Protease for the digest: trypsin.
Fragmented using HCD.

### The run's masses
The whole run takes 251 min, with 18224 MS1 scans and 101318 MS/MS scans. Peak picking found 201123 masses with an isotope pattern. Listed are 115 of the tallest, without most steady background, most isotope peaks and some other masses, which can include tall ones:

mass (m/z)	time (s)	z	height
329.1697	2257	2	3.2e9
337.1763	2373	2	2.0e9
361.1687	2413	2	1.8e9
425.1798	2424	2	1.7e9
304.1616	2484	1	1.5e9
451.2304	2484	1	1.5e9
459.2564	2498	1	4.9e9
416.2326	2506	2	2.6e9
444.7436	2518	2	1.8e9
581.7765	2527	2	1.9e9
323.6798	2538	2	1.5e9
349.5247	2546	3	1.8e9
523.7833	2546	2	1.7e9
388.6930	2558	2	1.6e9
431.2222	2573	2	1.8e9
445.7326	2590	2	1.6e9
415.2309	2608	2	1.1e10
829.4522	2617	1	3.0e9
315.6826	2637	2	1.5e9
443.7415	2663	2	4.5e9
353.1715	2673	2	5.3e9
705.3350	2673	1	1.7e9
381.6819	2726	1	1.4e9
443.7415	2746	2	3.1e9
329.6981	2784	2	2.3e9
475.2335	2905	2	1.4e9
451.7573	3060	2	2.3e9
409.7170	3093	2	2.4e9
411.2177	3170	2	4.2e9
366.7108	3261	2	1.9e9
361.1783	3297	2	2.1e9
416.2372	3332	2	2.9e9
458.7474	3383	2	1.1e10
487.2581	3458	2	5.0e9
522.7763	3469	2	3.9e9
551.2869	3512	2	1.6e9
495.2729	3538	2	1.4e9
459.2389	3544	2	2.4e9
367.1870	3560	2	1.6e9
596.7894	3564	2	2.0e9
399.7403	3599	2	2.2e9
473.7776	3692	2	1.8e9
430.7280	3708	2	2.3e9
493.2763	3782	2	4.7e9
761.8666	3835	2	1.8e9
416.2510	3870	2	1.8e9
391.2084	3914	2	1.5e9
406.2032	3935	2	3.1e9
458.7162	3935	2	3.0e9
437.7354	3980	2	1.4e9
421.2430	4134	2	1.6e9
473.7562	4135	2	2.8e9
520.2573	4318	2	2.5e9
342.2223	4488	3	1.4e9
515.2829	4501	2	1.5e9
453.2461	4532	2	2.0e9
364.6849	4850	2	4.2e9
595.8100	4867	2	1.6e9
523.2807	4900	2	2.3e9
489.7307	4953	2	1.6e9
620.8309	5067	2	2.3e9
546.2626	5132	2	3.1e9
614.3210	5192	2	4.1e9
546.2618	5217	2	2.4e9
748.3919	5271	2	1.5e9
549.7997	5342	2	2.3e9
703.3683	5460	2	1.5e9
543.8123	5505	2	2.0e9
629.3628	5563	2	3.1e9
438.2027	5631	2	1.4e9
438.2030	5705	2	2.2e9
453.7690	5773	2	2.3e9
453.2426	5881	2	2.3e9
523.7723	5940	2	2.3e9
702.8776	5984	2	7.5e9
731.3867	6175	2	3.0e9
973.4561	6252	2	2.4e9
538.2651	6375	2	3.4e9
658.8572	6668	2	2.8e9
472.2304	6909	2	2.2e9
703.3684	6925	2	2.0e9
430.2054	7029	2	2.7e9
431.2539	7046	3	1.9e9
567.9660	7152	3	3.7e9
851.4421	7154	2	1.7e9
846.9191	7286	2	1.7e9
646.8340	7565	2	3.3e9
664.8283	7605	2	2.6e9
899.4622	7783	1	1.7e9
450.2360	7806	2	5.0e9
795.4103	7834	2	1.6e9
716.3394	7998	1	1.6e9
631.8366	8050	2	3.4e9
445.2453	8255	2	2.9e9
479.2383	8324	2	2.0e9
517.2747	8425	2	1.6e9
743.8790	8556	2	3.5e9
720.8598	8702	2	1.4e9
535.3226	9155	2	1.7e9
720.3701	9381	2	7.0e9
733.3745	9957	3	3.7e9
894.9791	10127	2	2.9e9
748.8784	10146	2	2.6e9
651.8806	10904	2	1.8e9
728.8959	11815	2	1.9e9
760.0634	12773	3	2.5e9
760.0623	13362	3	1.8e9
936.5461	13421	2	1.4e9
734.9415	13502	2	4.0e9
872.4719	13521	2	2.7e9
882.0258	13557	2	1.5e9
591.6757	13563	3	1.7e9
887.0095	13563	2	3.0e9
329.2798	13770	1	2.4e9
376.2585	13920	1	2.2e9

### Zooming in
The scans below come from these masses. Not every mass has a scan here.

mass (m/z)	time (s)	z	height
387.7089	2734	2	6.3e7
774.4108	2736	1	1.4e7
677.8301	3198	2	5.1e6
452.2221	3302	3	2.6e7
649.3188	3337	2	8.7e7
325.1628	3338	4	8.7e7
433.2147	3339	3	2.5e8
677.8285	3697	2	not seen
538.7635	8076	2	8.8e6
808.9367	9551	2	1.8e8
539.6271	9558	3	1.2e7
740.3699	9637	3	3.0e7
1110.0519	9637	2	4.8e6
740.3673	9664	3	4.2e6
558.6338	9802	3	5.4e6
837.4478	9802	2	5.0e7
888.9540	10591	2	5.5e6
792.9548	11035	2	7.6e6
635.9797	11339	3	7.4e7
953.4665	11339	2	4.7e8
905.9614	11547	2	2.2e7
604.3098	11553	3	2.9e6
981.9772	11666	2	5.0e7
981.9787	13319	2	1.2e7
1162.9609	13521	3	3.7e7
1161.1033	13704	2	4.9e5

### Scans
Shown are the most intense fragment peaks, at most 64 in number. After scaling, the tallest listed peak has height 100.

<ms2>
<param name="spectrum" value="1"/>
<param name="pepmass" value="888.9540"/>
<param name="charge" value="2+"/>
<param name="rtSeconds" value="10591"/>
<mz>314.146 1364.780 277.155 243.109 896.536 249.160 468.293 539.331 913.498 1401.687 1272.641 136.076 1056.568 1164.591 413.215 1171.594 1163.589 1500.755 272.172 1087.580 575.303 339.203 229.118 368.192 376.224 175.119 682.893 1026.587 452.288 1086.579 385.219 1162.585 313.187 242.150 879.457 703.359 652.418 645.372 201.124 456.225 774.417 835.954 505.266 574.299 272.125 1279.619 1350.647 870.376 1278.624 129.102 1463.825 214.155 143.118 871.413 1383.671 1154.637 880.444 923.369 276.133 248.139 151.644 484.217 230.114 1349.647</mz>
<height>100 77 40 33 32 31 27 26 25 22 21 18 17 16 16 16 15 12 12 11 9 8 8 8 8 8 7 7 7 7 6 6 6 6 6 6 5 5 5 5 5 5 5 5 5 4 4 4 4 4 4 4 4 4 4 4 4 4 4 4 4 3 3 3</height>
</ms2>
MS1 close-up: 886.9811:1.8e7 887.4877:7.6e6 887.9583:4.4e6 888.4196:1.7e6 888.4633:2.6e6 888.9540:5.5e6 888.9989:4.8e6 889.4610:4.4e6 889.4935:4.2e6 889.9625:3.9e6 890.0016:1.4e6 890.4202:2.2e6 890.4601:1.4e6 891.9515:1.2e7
Peaks accounted for: 175.12 [y1] | 272.17 [y2] | 468.29 [y4] | 539.33 [y5] | 652.42 [y6] | 896.54 [y8] | 1056.57 [y9] | 1171.59 [y10] | 1272.64 [y11] | 1401.69 [y12] | 1500.76 [y13] | 277.16 [b2] | 376.22 [b3] | 505.27 [b4] | 1383.67 [y12-H2O] | 249.16 [a2] | 880.44 [p-NH3^2] | 136.08 [Imm-Y]
Putative peptide: YLVETDC(cam)PFLAPVPR
Certainty: firm, 99%

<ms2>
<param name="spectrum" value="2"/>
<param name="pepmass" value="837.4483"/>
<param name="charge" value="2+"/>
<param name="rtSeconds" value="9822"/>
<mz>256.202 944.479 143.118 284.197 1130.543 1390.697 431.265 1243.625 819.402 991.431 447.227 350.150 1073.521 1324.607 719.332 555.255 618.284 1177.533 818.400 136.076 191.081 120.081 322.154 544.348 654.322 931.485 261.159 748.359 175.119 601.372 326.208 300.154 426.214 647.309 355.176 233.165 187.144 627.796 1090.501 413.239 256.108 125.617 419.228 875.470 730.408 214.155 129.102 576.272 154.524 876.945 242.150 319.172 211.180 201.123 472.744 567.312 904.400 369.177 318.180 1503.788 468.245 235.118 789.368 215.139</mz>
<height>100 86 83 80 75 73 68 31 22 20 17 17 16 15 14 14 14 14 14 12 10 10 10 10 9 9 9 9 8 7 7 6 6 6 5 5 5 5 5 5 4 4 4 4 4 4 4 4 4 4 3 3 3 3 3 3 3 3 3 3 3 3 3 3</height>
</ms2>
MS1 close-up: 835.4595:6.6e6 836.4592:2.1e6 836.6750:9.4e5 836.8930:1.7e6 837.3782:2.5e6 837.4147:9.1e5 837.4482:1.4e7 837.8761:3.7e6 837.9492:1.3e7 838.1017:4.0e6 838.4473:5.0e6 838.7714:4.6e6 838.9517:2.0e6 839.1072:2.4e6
Peaks accounted for: 175.12 [y1] | 447.23 [y4] | 576.27 [y5] | 647.31 [y6] | 748.36 [y7] | 944.48 [y9] | 472.74 [y9^2] | 1073.52 [y10] | 1130.54 [y11] | 1243.63 [y12] | 1390.70 [y13] | 1503.79 [y14] | 284.20 [b2] | 431.27 [b3] | 544.35 [b4] | 601.37 [b5] | 730.41 [b6] | 143.12 [a1] | 256.20 [a2] | 201.12 [internal VT] | 233.17 [internal IF-CO] | 261.16 [internal IF] | 300.15 [internal LGE] | 318.18 [internal FLG] | 120.08 [Imm-F]
Putative peptide: (cam)-IIFLGEPVTAESANR
Certainty: good, 85%

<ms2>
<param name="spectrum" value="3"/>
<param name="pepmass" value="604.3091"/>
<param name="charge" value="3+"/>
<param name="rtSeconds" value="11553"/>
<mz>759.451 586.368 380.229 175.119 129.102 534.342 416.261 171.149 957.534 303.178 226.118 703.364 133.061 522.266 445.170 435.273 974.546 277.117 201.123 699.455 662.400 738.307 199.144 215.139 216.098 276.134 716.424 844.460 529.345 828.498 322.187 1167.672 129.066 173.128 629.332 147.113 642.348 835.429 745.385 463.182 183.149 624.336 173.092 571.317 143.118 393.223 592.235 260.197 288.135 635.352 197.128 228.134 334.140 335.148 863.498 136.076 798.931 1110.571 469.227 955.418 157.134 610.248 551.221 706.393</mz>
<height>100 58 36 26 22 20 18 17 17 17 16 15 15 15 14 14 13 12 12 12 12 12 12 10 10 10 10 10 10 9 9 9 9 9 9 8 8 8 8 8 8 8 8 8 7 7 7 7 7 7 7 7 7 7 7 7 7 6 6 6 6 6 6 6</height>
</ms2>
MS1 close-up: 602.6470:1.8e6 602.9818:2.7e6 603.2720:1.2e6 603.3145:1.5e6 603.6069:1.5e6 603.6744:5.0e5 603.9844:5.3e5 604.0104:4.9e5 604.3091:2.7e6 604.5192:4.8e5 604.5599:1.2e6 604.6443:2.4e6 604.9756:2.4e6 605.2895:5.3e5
Peaks accounted for: 175.12 [y1] | 322.19 [y2] | 435.27 [y3] | 534.34 [y4] | 662.40 [y5] | 759.45 [y6] | 380.23 [y6^2] | 974.55 [y8] | 334.14 [b3] | 463.18 [b4] | 610.25 [b5] | 738.31 [b6] | 445.17 [b4-H2O] | 592.24 [b5-H2O]
Putative peptide: EGFEFQVSQPQVIFR
Certainty: firm, 99%

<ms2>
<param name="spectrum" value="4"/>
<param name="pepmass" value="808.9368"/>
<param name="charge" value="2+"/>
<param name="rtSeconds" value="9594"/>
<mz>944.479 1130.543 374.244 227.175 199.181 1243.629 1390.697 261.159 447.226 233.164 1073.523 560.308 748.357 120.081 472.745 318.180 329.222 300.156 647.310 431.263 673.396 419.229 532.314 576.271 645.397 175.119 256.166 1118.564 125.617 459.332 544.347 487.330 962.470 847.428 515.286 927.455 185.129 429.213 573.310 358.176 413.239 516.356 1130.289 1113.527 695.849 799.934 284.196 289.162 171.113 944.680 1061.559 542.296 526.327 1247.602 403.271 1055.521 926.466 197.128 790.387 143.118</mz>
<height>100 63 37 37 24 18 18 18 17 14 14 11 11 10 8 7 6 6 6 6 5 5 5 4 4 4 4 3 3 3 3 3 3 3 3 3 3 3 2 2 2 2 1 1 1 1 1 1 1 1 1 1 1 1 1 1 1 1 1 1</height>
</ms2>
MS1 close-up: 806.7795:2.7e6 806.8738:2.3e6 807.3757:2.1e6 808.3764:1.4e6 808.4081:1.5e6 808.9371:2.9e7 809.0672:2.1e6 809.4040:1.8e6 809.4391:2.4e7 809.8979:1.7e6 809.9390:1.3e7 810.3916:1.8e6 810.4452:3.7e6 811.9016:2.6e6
Compared with scan 2, the neutral mass is about 57.02 Da lighter. The peaks in common include that scan's y6, y7, y9, y9^2, y10, y11, y12 and y13. Shifted by that mass: scan 2's b2 to 227.18, b3 to 374.24, b4 to 487.33, b5 to 544.35, b6 to 673.40.
Peaks accounted for: 175.12 [y1] | 289.16 [y2] | 447.23 [y4] | 576.27 [y5] | 647.31 [y6] | 748.36 [y7] | 847.43 [y8] | 944.48 [y9] | 472.75 [y9^2] | 1073.52 [y10] | 1130.54 [y11] | 1243.63 [y12] | 1390.70 [y13] | 695.85 [y13^2] | 227.18 [b2] | 374.24 [b3] | 487.33 [b4] | 544.35 [b5] | 673.40 [b6] | 926.47 [y9-H2O] | 927.46 [y9-NH3] | 1055.52 [y10-H2O] | 1113.53 [y11-NH3] | 199.18 [a2] | 459.33 [a4] | 516.36 [a5] | 645.40 [a6] | 799.93 [p-H2O^2] | 143.12 [internal LG-CO] | 171.11 [internal LG] | 197.13 [internal PV] | 233.16 [internal IF-CO] | 261.16 [internal IF] | 300.16 [internal LGE] | 318.18 [internal FLG] | 431.26 [internal IFLG] | 120.08 [Imm-F]
Putative peptide: IIFLGEPVTAESANR
Certainty: firm, 99%

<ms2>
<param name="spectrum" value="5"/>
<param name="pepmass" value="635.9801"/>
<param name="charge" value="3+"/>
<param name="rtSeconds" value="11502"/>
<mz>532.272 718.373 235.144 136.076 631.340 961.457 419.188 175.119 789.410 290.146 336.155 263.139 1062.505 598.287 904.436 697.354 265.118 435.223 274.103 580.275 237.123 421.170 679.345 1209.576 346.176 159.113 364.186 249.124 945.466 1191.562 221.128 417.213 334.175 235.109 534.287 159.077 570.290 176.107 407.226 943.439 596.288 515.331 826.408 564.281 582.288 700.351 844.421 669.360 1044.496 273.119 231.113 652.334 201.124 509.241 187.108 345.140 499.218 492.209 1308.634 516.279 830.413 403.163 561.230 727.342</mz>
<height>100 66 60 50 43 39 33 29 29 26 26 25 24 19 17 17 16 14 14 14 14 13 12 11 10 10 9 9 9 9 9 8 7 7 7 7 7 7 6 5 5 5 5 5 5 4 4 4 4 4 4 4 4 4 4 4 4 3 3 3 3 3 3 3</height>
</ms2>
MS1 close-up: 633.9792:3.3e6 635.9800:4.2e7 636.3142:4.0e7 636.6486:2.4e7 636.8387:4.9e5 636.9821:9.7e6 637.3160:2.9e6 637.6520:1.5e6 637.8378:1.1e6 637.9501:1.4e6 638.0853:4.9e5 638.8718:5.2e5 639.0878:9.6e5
Peaks accounted for: 175.12 [y1] | 290.15 [y2] | 419.19 [y3] | 532.27 [y4] | 631.34 [y5] | 718.37 [y6] | 789.41 [y7] | 904.44 [y8] | 961.46 [y9] | 1062.51 [y10] | 1209.58 [y11] | 1308.63 [y12] | 263.14 [b2] | 364.19 [b3] | 598.29 [b5] | 697.35 [b6] | 844.42 [b7] | 945.47 [b8] | 273.12 [y2-NH3] | 943.44 [y9-H2O] | 1044.50 [y10-H2O] | 1191.56 [y11-H2O] | 596.29 [y11-H2O^2] | 346.18 [b3-H2O] | 509.24 [b4-H2O] | 580.28 [b5-H2O] | 679.35 [b6-H2O] | 826.41 [b7-H2O] | 235.14 [a2] | 570.29 [a5] | 669.36 [a6] | 159.08 [internal TG] | 159.11 [internal SV-CO] | 187.11 [internal SV] | 201.12 [internal VT] | 221.13 [internal FT-CO] | 231.11 [internal FT-H2O] | 235.11 [internal YA] | 237.12 [internal TY-CO] | 249.12 [internal FT] | 265.12 [internal TY] | 274.10 [internal TGD] | 334.18 [internal YAV] | 336.16 [internal TYA] | 345.14 [internal TGDA] | 421.17 [internal FTGD] | 435.22 [internal VTYA] | 136.08 [Imm-Y]
Putative peptide: YVTYAVFTGDASVLEDR
Certainty: firm, 98%

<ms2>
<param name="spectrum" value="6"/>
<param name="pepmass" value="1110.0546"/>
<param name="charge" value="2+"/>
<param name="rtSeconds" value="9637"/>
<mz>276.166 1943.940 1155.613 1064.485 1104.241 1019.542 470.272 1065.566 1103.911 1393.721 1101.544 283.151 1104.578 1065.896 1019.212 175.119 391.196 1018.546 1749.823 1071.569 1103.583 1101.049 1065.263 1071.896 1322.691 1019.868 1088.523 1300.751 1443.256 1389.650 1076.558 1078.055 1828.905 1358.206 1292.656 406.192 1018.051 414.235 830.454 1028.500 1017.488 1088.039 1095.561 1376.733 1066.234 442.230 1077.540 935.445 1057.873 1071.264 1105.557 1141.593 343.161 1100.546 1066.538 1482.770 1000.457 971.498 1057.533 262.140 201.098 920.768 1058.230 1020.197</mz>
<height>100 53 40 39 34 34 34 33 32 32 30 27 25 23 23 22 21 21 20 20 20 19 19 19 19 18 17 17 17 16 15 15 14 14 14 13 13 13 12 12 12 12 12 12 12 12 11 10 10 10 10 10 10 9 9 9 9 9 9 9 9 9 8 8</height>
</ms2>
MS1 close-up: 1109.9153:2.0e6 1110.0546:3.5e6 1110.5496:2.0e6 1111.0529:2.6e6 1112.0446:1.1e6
Peaks accounted for: 175.12 [y1] | 276.17 [y2] | 391.20 [y3] | 1064.49 [y10] | 1389.65 [y13] | 1749.82 [y16] | 470.27 [b4] | 830.45 [b7] | 1155.61 [b10] | 1828.91 [b17] | 1943.94 [b18] | 1101.05 [p-H2O^2] | 1101.54 [p-NH3^2]
Putative peptide: VRVDFNVPLDDTGAITDDTR
Certainty: good, 90%

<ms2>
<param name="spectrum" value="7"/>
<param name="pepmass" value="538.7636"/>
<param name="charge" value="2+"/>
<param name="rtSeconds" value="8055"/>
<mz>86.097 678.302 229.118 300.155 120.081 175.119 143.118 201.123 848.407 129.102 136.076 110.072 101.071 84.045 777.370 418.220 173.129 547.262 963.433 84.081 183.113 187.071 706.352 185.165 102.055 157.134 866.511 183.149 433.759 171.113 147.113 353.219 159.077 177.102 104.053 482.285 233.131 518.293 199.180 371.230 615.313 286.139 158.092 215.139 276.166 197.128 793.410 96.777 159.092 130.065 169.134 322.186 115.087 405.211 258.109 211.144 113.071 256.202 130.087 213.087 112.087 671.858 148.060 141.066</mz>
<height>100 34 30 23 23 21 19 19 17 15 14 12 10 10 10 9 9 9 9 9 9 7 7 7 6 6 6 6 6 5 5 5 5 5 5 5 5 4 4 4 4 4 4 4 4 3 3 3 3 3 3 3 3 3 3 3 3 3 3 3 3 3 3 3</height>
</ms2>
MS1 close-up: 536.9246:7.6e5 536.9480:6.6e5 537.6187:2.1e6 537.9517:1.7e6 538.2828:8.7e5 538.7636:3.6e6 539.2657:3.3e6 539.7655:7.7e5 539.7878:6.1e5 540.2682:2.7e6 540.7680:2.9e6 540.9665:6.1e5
Peaks accounted for: 175.12 [y1] | 418.22 [y3] | 547.26 [y4] | 678.30 [y5] | 777.37 [y6] | 848.41 [y7] | 963.43 [y8] | 229.12 [b2] | 300.16 [b3] | 158.09 [y1-NH3] | 201.12 [a2] | 143.12 [internal AV-CO] | 159.08 [internal DA-CO] | 171.11 [internal AV] | 187.07 [internal DA] | 286.14 [internal DAV] | 84.05 [Imm-E-H2O] | 86.10 [Imm-L/I] | 102.06 [Imm-E] | 104.05 [Imm-M] | 112.09 [Imm-R-NH3] | 159.09 [Imm-W]
Putative peptide: IDAVMEGWR
Certainty: firm, 99%

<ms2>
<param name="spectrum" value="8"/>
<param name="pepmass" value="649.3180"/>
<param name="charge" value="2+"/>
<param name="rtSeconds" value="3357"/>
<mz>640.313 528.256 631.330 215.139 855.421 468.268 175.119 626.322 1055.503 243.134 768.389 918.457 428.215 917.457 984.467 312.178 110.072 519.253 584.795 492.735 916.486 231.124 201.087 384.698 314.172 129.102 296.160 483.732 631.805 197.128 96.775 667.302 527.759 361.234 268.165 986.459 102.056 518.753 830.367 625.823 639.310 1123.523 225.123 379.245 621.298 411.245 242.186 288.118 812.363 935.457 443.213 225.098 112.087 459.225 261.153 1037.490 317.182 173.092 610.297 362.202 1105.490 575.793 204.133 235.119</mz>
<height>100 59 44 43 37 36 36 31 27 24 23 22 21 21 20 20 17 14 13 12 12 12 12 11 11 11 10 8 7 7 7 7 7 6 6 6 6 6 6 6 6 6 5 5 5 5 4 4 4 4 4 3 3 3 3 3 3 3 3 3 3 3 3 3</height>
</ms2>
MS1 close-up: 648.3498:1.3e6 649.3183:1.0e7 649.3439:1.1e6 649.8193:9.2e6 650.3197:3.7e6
Peaks accounted for: 175.12 [y1] | 312.18 [y2] | 411.25 [y3] | 468.27 [y4] | 631.33 [y5] | 768.39 [y6] | 384.70 [y6^2] | 855.42 [y7] | 428.22 [y7^2] | 984.47 [y8] | 492.74 [y8^2] | 1055.50 [y9] | 528.26 [y9^2] | 584.80 [y10^2] | 243.13 [b2] | 314.17 [b3] | 443.21 [b4] | 667.30 [b6] | 830.37 [b7] | 986.46 [b9] | 1123.52 [b10] | 483.73 [y8-H2O^2] | 1037.49 [y9-H2O] | 519.25 [y9-H2O^2] | 575.79 [y10-H2O^2] | 225.12 [b2-H2O] | 296.16 [b3-H2O] | 812.36 [b7-H2O] | 102.06 [a1] | 215.14 [a2] | 639.31 [a6] | 640.31 [p-H2O^2] | 173.09 [internal AE-CO] | 201.09 [internal AE] | 225.10 [internal SH] | 288.12 [internal AES] | 110.07 [Imm-H] | 112.09 [Imm-R-NH3]
Putative peptide: ELAESHYGVHR
Certainty: firm, 99%

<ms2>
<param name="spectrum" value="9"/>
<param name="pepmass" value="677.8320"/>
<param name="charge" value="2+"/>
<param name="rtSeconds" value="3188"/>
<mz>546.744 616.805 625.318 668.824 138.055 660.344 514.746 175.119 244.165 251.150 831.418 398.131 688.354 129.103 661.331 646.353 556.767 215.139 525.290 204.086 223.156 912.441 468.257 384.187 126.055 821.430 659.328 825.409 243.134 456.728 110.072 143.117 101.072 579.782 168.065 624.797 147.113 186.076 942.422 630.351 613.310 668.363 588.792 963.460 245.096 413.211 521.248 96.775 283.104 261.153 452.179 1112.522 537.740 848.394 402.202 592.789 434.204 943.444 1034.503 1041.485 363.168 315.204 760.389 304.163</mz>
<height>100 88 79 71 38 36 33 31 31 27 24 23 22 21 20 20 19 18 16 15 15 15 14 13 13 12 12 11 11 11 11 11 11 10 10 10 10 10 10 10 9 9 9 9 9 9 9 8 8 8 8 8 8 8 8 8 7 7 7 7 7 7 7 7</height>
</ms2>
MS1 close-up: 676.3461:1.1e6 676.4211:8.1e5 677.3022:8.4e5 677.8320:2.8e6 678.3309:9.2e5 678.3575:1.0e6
Against scan 8, this peptide measures about 57.03 Da heavier. Recurring here: that scan's b2 and y1. Shifted by that mass, divided by the ion's charge: scan 8's y4 to 525.29, y5 to 688.35, y6 to 825.41, y6^2 to 413.21, y7 to 912.44.
Peaks accounted for: 175.12 [y1] | 525.29 [y4] | 688.35 [y5] | 825.41 [y6] | 413.21 [y6^2] | 912.44 [y7] | 456.73 [y7^2] | 1041.49 [y8] | 521.25 [y8^2] | 1112.52 [y9] | 556.77 [y9^2] | 613.31 [y10^2] | 243.13 [b2] | 215.14 [a2] | 668.82 [p-H2O^2] | 110.07 [Imm-H]
Putative peptide: ELAESHYGVH(cam)R
Certainty: fair, 70%

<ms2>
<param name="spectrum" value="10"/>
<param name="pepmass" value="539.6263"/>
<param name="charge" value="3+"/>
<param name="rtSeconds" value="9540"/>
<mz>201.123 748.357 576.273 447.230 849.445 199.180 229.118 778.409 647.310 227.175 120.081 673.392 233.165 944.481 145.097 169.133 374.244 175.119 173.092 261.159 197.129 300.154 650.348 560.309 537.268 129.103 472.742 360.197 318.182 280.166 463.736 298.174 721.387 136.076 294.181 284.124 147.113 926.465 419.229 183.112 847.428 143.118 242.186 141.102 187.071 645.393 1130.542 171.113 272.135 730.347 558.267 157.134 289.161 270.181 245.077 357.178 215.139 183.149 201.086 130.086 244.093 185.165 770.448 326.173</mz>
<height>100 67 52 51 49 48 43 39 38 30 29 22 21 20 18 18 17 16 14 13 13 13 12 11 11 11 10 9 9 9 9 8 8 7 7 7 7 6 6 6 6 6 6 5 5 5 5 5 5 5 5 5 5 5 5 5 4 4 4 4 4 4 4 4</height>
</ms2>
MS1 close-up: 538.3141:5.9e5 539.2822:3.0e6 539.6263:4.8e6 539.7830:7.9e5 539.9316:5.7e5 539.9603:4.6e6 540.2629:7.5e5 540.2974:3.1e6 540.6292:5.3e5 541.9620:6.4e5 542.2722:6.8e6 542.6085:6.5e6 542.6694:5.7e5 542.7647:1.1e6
The same neutral mass as scan 4, in a different charge state. The peaks in common include that scan's y4, y5, y6, y7, y8, y9, y9^2 and y11.
Peaks accounted for: 175.12 [y1] | 289.16 [y2] | 360.20 [y3] | 447.23 [y4] | 576.27 [y5] | 647.31 [y6] | 748.36 [y7] | 847.43 [y8] | 944.48 [y9] | 472.74 [y9^2] | 537.27 [y10^2] | 1130.54 [y11] | 227.18 [b2] | 374.24 [b3] | 673.39 [b6] | 770.45 [b7] | 272.14 [y2-NH3] | 558.27 [y5-H2O] | 730.35 [y7-H2O] | 926.47 [y9-H2O] | 463.74 [y9-H2O^2] | 199.18 [a2] | 645.39 [a6] | 143.12 [internal LG-CO] | 145.10 [internal TA-CO] | 169.13 [internal PV-CO] | 171.11 [internal LG] | 173.09 [internal TA] | 183.11 [internal VT-H2O] | 187.07 [internal GE] | 197.13 [internal PV] | 201.09 [internal AE] | 201.12 [internal VT] | 233.17 [internal IF-CO] | 261.16 [internal IF] | 280.17 [internal PVT-H2O] | 284.12 [internal GEP] | 298.17 [internal PVT] | 300.15 [internal LGE] | 318.18 [internal FLG] | 326.17 [internal EPV] | 120.08 [Imm-F]
Putative peptide: IIFLGEPVTAESANR
Certainty: firm, 99%

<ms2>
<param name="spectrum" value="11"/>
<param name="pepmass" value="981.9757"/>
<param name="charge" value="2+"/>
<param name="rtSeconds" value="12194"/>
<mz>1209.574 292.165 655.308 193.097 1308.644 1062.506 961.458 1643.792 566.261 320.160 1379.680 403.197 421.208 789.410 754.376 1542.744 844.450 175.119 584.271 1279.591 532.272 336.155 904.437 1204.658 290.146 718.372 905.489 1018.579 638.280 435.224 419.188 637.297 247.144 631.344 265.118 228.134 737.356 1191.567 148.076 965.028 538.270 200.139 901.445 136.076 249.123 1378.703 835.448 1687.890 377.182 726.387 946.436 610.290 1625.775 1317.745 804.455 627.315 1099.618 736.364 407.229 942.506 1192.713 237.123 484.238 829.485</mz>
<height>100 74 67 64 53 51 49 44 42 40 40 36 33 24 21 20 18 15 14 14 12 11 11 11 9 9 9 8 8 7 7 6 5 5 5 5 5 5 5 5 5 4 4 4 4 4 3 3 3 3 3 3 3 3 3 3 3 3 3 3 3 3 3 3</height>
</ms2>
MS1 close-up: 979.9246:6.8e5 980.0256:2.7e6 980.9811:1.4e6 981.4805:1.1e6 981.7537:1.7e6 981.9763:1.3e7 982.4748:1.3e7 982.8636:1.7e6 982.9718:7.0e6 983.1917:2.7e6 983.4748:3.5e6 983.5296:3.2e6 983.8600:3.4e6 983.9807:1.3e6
Peaks accounted for: 175.12 [y1] | 290.15 [y2] | 419.19 [y3] | 532.27 [y4] | 631.34 [y5] | 718.37 [y6] | 789.41 [y7] | 904.44 [y8] | 961.46 [y9] | 1062.51 [y10] | 1209.57 [y11] | 1308.64 [y12] | 1379.68 [y13] | 1542.74 [y14] | 1643.79 [y15] | 320.16 [b2] | 421.21 [b3] | 584.27 [b4] | 655.31 [b5] | 754.38 [b6] | 901.45 [b7] | 1191.57 [y11-H2O] | 1625.78 [y15-H2O] | 403.20 [b3-H2O] | 566.26 [b4-H2O] | 637.30 [b5-H2O] | 736.36 [b6-H2O] | 193.10 [a1] | 292.17 [a2] | 627.32 [a5] | 726.39 [a6] | 237.12 [internal TY-CO] | 247.14 [internal VF] | 249.12 [internal FT] | 265.12 [internal TY] | 336.16 [internal TYA] | 435.22 [internal VTYA] | 136.08 [Imm-Y]
Putative peptide: (cam)-YVTYAVFTGDASVLEDR
Certainty: tentative, 45%

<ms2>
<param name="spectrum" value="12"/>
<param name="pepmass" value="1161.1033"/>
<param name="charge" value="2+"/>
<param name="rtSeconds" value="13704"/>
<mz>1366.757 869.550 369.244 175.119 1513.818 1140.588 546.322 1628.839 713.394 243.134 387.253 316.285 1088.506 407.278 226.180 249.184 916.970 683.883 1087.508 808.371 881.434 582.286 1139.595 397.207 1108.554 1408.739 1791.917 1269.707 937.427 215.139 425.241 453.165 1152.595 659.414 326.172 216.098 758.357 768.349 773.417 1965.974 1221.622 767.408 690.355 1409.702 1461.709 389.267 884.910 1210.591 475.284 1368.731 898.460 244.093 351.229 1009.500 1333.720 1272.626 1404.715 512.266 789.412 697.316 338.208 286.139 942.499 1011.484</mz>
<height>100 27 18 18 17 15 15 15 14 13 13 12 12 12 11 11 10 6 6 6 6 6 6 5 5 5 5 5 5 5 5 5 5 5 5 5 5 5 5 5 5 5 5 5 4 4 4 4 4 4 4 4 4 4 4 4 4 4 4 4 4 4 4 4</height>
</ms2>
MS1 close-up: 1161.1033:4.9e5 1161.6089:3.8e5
Peaks accounted for: none
Putative peptide: no peptide assigned

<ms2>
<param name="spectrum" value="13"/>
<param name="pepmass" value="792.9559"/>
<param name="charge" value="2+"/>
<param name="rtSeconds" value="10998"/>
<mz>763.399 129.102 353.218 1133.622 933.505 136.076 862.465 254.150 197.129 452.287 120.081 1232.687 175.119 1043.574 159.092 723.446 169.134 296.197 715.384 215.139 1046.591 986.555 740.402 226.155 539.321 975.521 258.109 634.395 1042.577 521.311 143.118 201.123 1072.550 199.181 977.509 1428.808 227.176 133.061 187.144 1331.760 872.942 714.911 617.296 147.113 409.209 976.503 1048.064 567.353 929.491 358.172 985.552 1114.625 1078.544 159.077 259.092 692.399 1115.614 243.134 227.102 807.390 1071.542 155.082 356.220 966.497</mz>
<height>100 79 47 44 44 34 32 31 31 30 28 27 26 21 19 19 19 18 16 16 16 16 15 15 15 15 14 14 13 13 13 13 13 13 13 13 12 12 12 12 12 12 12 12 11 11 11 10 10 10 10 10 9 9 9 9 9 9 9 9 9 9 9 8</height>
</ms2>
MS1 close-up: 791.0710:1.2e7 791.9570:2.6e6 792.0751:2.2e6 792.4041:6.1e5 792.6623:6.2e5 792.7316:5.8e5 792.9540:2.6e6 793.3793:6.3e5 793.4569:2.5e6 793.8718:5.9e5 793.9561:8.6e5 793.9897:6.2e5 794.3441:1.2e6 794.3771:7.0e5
Peaks accounted for: 147.11 [y1] | 763.40 [y7] | 862.47 [y8] | 933.51 [y9] | 1046.59 [y10] | 1133.62 [y11] | 1232.69 [y12] | 1331.76 [y13] | 1428.81 [y14] | 714.91 [y14^2] | 254.15 [b2] | 353.22 [b3] | 452.29 [b4] | 539.32 [b5] | 723.45 [b7] | 1115.61 [y11-H2O] | 521.31 [b5-H2O] | 634.40 [b6-H2O] | 129.10 [a1] | 226.16 [a2] | 155.08 [internal PG] | 169.13 [internal PV-CO] | 197.13 [internal PV] | 201.12 [internal SI] | 296.20 [internal PVV] | 567.35 [internal PVVSIA] | 617.30 [internal PGSVFE] | 120.08 [Imm-F]
Putative peptide: (cam)-VPVVSIAVPGSVFEK
Certainty: good, 85%

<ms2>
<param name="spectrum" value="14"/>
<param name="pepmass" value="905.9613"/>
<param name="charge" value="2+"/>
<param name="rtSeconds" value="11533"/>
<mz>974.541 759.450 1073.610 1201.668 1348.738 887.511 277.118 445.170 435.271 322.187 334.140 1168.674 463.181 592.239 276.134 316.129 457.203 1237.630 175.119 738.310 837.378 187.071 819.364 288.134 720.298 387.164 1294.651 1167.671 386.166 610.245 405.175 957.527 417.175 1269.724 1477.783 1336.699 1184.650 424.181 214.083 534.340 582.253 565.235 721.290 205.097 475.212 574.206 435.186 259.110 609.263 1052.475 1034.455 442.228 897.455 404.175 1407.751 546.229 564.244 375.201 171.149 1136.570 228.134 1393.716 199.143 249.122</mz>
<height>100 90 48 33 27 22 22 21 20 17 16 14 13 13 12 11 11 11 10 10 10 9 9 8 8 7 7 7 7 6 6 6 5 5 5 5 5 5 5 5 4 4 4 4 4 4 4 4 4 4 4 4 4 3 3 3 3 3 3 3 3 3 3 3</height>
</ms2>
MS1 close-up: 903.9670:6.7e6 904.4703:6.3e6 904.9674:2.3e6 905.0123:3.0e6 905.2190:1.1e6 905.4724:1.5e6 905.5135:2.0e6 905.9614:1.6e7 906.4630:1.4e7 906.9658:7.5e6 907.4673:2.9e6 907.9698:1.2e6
The same neutral mass as scan 3, at another charge and at about the same time. Recurring here: scan 3's b5, b6, y1, y2, y3, y4, y6 and y8.
Peaks accounted for: 175.12 [y1] | 322.19 [y2] | 435.27 [y3] | 534.34 [y4] | 759.45 [y6] | 887.51 [y7] | 974.54 [y8] | 1073.61 [y9] | 1201.67 [y10] | 1348.74 [y11] | 1477.78 [y12] | 187.07 [b2] | 334.14 [b3] | 463.18 [b4] | 610.25 [b5] | 738.31 [b6] | 837.38 [b7] | 1052.48 [b9] | 1184.65 [y10-NH3] | 316.13 [b3-H2O] | 445.17 [b4-H2O] | 592.24 [b5-H2O] | 720.30 [b6-H2O] | 819.36 [b7-H2O] | 1034.46 [b9-H2O] | 435.19 [a4] | 582.25 [a5] | 205.10 [internal GF] | 228.13 [internal QV] | 249.12 [internal FE-CO] | 259.11 [internal FE-H2O] | 276.13 [internal FQ] | 277.12 [internal FE] | 375.20 [internal FQV] | 387.16 [internal EFQ-H2O] | 405.18 [internal EFQ]
Putative peptide: EGFEFQVSQPQVIFR
Certainty: firm, 99%

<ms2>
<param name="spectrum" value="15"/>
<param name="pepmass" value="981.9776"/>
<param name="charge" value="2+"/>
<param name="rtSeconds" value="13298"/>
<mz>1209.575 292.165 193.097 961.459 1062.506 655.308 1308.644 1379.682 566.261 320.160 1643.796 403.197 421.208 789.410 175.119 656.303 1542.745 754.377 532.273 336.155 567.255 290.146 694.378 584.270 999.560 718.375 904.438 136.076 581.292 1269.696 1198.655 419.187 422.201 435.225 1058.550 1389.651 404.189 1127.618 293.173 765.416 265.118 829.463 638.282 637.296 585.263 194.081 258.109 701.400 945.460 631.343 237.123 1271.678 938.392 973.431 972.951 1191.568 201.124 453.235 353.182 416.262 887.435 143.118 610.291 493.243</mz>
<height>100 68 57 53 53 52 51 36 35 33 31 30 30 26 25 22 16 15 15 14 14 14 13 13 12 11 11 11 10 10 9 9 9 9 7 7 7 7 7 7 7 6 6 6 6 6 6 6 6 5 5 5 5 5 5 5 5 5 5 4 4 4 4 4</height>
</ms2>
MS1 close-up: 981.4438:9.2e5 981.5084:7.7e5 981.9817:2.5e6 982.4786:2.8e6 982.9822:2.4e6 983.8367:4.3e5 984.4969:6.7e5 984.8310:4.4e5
Relative to scan 5, this peptide measures about 57.02 Da heavier. Shared peaks include that scan's y5, y6, y7, y8, y9, y10, y11 and y12. Moved by the same mass: that scan's b2 to 320.16, b3 to 421.21, b5 to 655.31, b6 to 754.38.
Peaks accounted for: 175.12 [y1] | 290.15 [y2] | 419.19 [y3] | 532.27 [y4] | 631.34 [y5] | 718.38 [y6] | 789.41 [y7] | 904.44 [y8] | 961.46 [y9] | 1062.51 [y10] | 1209.58 [y11] | 1308.64 [y12] | 1379.68 [y13] | 1542.75 [y14] | 1643.80 [y15] | 320.16 [b2] | 421.21 [b3] | 584.27 [b4] | 655.31 [b5] | 754.38 [b6] | 1191.57 [y11-H2O] | 403.20 [b3-H2O] | 566.26 [b4-H2O] | 637.30 [b5-H2O] | 193.10 [a1] | 292.17 [a2] | 201.12 [internal VT] | 237.12 [internal TY-CO] | 265.12 [internal TY] | 336.16 [internal TYA] | 435.23 [internal VTYA] | 136.08 [Imm-Y]
Putative peptide: (cam)-YVTYAVFTGDASVLEDR
Certainty: fair, 65%

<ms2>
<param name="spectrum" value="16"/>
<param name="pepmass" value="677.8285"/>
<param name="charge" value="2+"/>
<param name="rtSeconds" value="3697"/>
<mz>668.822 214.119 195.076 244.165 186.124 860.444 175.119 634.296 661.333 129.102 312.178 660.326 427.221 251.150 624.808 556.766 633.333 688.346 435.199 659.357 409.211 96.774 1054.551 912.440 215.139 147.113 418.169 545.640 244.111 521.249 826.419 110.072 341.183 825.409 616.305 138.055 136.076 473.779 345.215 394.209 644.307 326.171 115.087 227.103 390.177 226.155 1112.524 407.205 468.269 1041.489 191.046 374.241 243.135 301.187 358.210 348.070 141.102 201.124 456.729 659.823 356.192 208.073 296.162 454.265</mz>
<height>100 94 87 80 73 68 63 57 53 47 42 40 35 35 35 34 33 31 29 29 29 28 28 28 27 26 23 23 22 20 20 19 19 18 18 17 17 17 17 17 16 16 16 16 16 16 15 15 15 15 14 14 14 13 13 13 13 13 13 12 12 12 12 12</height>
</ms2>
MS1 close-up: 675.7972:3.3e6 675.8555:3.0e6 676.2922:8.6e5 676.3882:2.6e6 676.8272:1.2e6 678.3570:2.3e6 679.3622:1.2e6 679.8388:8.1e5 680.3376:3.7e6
Peaks accounted for: 175.12 [y1] | 312.18 [y2] | 468.27 [y4] | 825.41 [y6] | 912.44 [y7] | 456.73 [y7^2] | 1041.49 [y8] | 521.25 [y8^2] | 1112.52 [y9] | 556.77 [y9^2] | 243.14 [b2] | 296.16 [b3-H2O] | 435.20 [b7-H2O^2] | 215.14 [a2] | 668.82 [p-H2O^2] | 110.07 [Imm-H] | 136.08 [Imm-Y]
Putative peptide: ELAESH(cam)YGVHR
Certainty: tentative, 50%

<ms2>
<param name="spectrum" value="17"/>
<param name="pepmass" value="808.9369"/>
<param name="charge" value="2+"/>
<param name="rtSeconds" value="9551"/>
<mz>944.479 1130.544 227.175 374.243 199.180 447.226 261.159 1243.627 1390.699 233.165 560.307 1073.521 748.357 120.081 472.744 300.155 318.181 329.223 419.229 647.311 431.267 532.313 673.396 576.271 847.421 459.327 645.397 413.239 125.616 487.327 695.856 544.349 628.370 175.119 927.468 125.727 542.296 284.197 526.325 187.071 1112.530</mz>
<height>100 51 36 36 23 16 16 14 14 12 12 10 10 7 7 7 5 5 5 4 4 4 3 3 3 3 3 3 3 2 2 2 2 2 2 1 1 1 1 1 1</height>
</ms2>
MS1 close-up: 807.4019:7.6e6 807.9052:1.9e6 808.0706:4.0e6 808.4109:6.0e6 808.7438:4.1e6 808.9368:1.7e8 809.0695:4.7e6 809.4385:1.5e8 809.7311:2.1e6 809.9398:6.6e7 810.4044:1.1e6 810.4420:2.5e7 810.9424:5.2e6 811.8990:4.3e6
Same precursor as scan 4. Shared peaks include that scan's y8, y9, y9^2, y10, y11, y12, y13 and y13^2.
Peaks accounted for: 175.12 [y1] | 447.23 [y4] | 576.27 [y5] | 647.31 [y6] | 748.36 [y7] | 847.42 [y8] | 944.48 [y9] | 472.74 [y9^2] | 1073.52 [y10] | 1130.54 [y11] | 1243.63 [y12] | 1390.70 [y13] | 695.86 [y13^2] | 227.18 [b2] | 374.24 [b3] | 487.33 [b4] | 544.35 [b5] | 673.40 [b6] | 1112.53 [y11-H2O] | 199.18 [a2] | 645.40 [a6] | 187.07 [internal GE] | 233.17 [internal IF-CO] | 261.16 [internal IF] | 300.16 [internal LGE] | 318.18 [internal FLG] | 431.27 [internal IFLG] | 120.08 [Imm-F]
Putative peptide: IIFLGEPVTAESANR
Certainty: firm, 99%

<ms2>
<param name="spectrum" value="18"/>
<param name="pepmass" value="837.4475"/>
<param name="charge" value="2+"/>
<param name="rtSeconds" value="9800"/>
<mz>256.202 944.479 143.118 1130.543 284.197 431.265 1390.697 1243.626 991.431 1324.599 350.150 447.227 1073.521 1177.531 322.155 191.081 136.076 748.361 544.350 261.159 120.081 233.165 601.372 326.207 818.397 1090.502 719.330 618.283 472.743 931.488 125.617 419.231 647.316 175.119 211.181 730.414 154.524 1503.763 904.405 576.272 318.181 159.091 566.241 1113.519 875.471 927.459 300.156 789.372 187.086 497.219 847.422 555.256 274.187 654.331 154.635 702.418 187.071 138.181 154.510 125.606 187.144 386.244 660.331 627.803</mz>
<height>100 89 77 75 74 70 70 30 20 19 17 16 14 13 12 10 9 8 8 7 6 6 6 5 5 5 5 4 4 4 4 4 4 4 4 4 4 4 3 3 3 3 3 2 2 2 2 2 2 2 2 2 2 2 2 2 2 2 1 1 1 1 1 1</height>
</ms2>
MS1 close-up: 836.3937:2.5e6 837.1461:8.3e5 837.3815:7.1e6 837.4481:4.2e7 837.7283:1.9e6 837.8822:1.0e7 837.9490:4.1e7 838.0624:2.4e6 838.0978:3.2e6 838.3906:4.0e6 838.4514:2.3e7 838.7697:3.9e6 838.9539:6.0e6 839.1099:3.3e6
Same precursor as scan 2 and at about the same time. The peaks in common include that scan's y6, y7, y9, y9^2, y10, y11, y12 and y13.
Peaks accounted for: 175.12 [y1] | 447.23 [y4] | 576.27 [y5] | 647.32 [y6] | 748.36 [y7] | 847.42 [y8] | 944.48 [y9] | 472.74 [y9^2] | 1073.52 [y10] | 1130.54 [y11] | 1243.63 [y12] | 1390.70 [y13] | 284.20 [b2] | 431.27 [b3] | 544.35 [b4] | 601.37 [b5] | 730.41 [b6] | 927.46 [y9-NH3] | 1113.52 [y11-NH3] | 143.12 [a1] | 256.20 [a2] | 702.42 [a6] | 187.07 [internal GE] | 233.17 [internal IF-CO] | 261.16 [internal IF] | 300.16 [internal LGE] | 318.18 [internal FLG] | 120.08 [Imm-F]
Putative peptide: (cam)-IIFLGEPVTAESANR
Certainty: fair, 70%

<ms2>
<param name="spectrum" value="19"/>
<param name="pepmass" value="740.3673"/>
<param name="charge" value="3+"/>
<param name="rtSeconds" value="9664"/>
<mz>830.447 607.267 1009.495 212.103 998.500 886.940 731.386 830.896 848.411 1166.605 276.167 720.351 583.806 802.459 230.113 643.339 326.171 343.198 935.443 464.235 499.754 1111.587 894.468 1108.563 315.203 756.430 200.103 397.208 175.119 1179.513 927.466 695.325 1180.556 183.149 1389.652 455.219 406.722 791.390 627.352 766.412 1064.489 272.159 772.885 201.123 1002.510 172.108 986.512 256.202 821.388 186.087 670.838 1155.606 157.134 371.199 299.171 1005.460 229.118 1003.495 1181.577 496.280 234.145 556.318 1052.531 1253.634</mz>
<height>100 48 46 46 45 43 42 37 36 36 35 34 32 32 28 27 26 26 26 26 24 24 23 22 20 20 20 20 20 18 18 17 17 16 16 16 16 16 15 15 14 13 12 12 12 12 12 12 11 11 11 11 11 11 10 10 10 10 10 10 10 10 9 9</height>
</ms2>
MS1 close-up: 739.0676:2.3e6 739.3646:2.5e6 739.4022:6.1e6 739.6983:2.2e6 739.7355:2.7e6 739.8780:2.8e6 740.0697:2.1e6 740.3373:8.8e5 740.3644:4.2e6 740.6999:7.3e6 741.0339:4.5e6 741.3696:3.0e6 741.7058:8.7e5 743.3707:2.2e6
Same neutral mass as scan 6, at another charge and at about the same time. Shared peaks include that scan's b7, b10, y1, y2, y10 and y13.
Peaks accounted for: 175.12 [y1] | 276.17 [y2] | 607.27 [y5] | 720.35 [y6] | 791.39 [y7] | 848.41 [y8] | 1064.49 [y10] | 1179.51 [y11] | 1389.65 [y13] | 695.33 [y13^2] | 731.39 [b6] | 830.45 [b7] | 1155.61 [b10] | 406.72 [b7-H2O^2] | 802.46 [a7] | 212.10 [internal TGA-H2O] | 230.11 [internal TGA] | 326.17 [internal PLD] | 343.20 [internal TGAI]
Putative peptide: VRVDFNVPLDDTGAITDDTR
Certainty: firm, 99%

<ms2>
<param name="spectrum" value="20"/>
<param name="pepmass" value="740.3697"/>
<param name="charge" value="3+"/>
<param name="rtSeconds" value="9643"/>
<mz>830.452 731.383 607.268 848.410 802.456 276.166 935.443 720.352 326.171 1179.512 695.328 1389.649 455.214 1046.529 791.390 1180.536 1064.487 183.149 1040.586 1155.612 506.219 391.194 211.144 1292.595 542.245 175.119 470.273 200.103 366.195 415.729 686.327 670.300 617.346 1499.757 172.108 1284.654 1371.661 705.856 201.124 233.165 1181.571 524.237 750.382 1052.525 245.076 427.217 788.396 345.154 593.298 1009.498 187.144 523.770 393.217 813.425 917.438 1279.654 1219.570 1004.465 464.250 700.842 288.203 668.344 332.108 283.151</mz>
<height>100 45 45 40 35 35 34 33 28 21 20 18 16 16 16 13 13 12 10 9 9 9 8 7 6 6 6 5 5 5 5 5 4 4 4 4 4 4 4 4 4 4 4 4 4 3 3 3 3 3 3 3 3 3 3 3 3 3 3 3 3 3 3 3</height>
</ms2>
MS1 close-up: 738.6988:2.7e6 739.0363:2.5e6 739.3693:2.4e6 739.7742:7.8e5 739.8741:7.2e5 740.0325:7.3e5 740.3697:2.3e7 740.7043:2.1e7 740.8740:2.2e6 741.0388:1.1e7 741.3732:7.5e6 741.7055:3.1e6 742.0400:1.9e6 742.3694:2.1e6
The same precursor as scan 19 and at about the same time. Shared peaks include that scan's y5, y6, y7, y8, y10, y11, y13 and y13^2.
Peaks accounted for: 175.12 [y1] | 276.17 [y2] | 391.19 [y3] | 506.22 [y4] | 607.27 [y5] | 720.35 [y6] | 791.39 [y7] | 848.41 [y8] | 1064.49 [y10] | 1179.51 [y11] | 1292.60 [y12] | 1389.65 [y13] | 695.33 [y13^2] | 470.27 [b4] | 617.35 [b5] | 731.38 [b6] | 366.20 [b6^2] | 830.45 [b7] | 415.73 [b7^2] | 1040.59 [b9] | 1155.61 [b10] | 1499.76 [b14] | 750.38 [b14^2] | 524.24 [y10-NH3^2] | 686.33 [y13-H2O^2] | 813.43 [b7-NH3] | 705.86 [b13-H2O^2] | 802.46 [a7] | 183.15 [internal PL-CO] | 211.14 [internal PL] | 326.17 [internal PLD] | 332.11 [internal DDT] | 542.25 [internal PLDDT]
Putative peptide: VRVDFNVPLDDTGAITDDTR
Certainty: firm, 99%

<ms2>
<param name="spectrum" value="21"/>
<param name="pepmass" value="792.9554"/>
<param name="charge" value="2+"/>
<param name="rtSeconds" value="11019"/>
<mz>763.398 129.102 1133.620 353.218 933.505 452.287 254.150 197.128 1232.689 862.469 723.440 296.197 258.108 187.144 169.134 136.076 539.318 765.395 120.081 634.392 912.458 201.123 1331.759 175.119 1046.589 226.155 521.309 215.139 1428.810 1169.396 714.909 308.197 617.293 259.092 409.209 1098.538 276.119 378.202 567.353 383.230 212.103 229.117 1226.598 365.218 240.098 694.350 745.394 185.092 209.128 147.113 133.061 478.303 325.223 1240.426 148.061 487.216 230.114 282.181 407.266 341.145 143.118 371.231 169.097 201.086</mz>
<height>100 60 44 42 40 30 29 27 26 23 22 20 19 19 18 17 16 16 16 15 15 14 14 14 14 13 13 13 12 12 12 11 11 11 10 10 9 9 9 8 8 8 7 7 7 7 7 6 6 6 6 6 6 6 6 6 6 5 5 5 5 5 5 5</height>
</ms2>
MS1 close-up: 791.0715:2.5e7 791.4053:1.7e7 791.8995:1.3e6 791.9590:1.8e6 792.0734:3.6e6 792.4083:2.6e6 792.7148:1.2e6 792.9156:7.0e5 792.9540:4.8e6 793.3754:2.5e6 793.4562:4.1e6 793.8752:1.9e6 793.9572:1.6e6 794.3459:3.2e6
Same precursor as scan 13 and at about the same time. Shared peaks include scan 13's y8, y9, y10, y11, y12, y13, y14 and y14^2.
Peaks accounted for: 147.11 [y1] | 763.40 [y7] | 862.47 [y8] | 933.51 [y9] | 1046.59 [y10] | 1133.62 [y11] | 1232.69 [y12] | 1331.76 [y13] | 1428.81 [y14] | 714.91 [y14^2] | 254.15 [b2] | 353.22 [b3] | 452.29 [b4] | 539.32 [b5] | 723.44 [b7] | 745.39 [y7-H2O] | 521.31 [b5-H2O] | 634.39 [b6-H2O] | 129.10 [a1] | 226.16 [a2] | 325.22 [a3] | 169.13 [internal PV-CO] | 197.13 [internal PV] | 201.12 [internal SI] | 296.20 [internal PVV] | 371.23 [internal VSIA] | 383.23 [internal PVVS] | 567.35 [internal PVVSIA] | 617.29 [internal PGSVFE] | 120.08 [Imm-F]
Putative peptide: (cam)-VPVVSIAVPGSVFEK
Certainty: good, 90%

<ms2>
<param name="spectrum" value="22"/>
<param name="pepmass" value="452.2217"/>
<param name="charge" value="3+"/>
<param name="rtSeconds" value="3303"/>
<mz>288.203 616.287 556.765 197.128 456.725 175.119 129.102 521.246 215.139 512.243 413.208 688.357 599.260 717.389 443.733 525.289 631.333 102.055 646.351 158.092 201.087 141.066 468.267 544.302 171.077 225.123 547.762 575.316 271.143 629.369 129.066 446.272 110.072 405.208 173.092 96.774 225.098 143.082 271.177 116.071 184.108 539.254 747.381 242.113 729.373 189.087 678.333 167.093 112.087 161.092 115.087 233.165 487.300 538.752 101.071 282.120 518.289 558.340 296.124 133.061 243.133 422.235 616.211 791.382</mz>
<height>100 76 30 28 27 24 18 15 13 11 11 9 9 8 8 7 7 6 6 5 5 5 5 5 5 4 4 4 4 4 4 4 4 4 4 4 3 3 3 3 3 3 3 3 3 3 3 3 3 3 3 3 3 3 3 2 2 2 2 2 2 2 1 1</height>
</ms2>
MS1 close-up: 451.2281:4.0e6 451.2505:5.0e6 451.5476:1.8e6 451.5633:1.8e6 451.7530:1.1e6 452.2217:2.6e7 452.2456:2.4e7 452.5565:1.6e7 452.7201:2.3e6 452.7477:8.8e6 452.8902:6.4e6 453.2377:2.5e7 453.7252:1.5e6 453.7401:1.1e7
Compared with scan 8, this peptide measures about 57.02 Da heavier. Recurring here: that scan's b2 and y1. Moved by the same mass, divided by the ion's charge: scan 8's y3 to 468.27, y4 to 525.29, y5 to 688.36, y6^2 to 413.21, y7^2 to 456.73.
Peaks accounted for: 175.12 [y1] | 468.27 [y3] | 525.29 [y4] | 688.36 [y5] | 413.21 [y6^2] | 456.73 [y7^2] | 521.25 [y8^2] | 556.77 [y9^2] | 243.13 [b2] | 158.09 [y1-NH3] | 547.76 [y9-H2O^2] | 225.12 [b2-H2O] | 102.06 [a1] | 215.14 [a2] | 110.07 [Imm-H] | 112.09 [Imm-R-NH3]
Putative peptide: ELAESHYGVH(cam)R
Certainty: fair, 65%
Lower-ranked matches: ELAESH(cam)YGVHR (speculative, 10%)

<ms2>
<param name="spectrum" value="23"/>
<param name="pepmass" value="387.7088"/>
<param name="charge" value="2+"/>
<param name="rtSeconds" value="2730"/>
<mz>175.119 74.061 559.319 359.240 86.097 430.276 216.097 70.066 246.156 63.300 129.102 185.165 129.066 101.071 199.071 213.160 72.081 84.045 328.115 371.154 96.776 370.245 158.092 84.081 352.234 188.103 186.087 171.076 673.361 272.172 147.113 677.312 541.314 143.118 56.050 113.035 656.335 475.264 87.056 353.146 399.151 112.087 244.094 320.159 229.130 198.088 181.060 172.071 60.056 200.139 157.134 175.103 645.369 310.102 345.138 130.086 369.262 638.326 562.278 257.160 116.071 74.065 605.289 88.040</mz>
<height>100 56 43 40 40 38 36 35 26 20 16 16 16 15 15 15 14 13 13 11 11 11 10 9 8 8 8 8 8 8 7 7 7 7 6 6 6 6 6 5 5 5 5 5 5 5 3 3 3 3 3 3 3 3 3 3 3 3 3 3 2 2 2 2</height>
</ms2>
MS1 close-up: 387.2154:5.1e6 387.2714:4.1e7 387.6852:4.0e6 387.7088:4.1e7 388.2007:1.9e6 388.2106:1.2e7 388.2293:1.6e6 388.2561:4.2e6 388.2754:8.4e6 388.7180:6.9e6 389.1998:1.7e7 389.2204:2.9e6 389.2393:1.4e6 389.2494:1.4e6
Peaks accounted for: 175.12 [y1] | 246.16 [y2] | 359.24 [y3] | 430.28 [y4] | 559.32 [y5] | 673.36 [y6] | 216.10 [b2] | 345.14 [b3] | 158.09 [y1-NH3] | 229.13 [y2-NH3] | 656.34 [y6-NH3] | 198.09 [b2-H2O] | 199.07 [b2-NH3] | 328.12 [b3-NH3] | 399.15 [b4-NH3] | 74.06 [a1] | 188.10 [a2] | 244.09 [internal NE] | 84.05 [Imm-E-H2O] | 86.10 [Imm-L/I] | 87.06 [Imm-N] | 112.09 [Imm-R-NH3]
Putative peptide: TNEALAR
Certainty: firm, 99%

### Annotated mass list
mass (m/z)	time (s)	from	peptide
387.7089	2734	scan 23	TNEALAR
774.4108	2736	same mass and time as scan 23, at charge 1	TNEALAR
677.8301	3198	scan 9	ELAESHYGVH(cam)R (uncertain)
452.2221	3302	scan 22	ELAESHYGVH(cam)R (uncertain)
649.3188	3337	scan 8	ELAESHYGVHR
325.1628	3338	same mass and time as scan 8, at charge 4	ELAESHYGVHR
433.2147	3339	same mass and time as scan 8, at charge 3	ELAESHYGVHR
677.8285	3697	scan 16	ELAESH(cam)YGVHR (only a guess)
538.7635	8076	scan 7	IDAVMEGWR
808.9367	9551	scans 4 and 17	IIFLGEPVTAESANR
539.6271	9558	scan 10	IIFLGEPVTAESANR
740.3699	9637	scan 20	VRVDFNVPLDDTGAITDDTR
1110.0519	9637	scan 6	VRVDFNVPLDDTGAITDDTR
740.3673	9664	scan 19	VRVDFNVPLDDTGAITDDTR
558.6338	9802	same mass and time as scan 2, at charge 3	(cam)-IIFLGEPVTAESANR
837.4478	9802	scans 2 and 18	(cam)-IIFLGEPVTAESANR
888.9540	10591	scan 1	YLVETDC(cam)PFLAPVPR
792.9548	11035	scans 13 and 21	(cam)-VPVVSIAVPGSVFEK
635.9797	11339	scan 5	YVTYAVFTGDASVLEDR
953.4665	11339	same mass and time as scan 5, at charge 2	YVTYAVFTGDASVLEDR
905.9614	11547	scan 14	EGFEFQVSQPQVIFR
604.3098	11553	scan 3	EGFEFQVSQPQVIFR
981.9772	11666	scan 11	(cam)-YVTYAVFTGDASVLEDR (only a guess)
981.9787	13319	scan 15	(cam)-YVTYAVFTGDASVLEDR (uncertain)
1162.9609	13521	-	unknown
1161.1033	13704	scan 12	unknown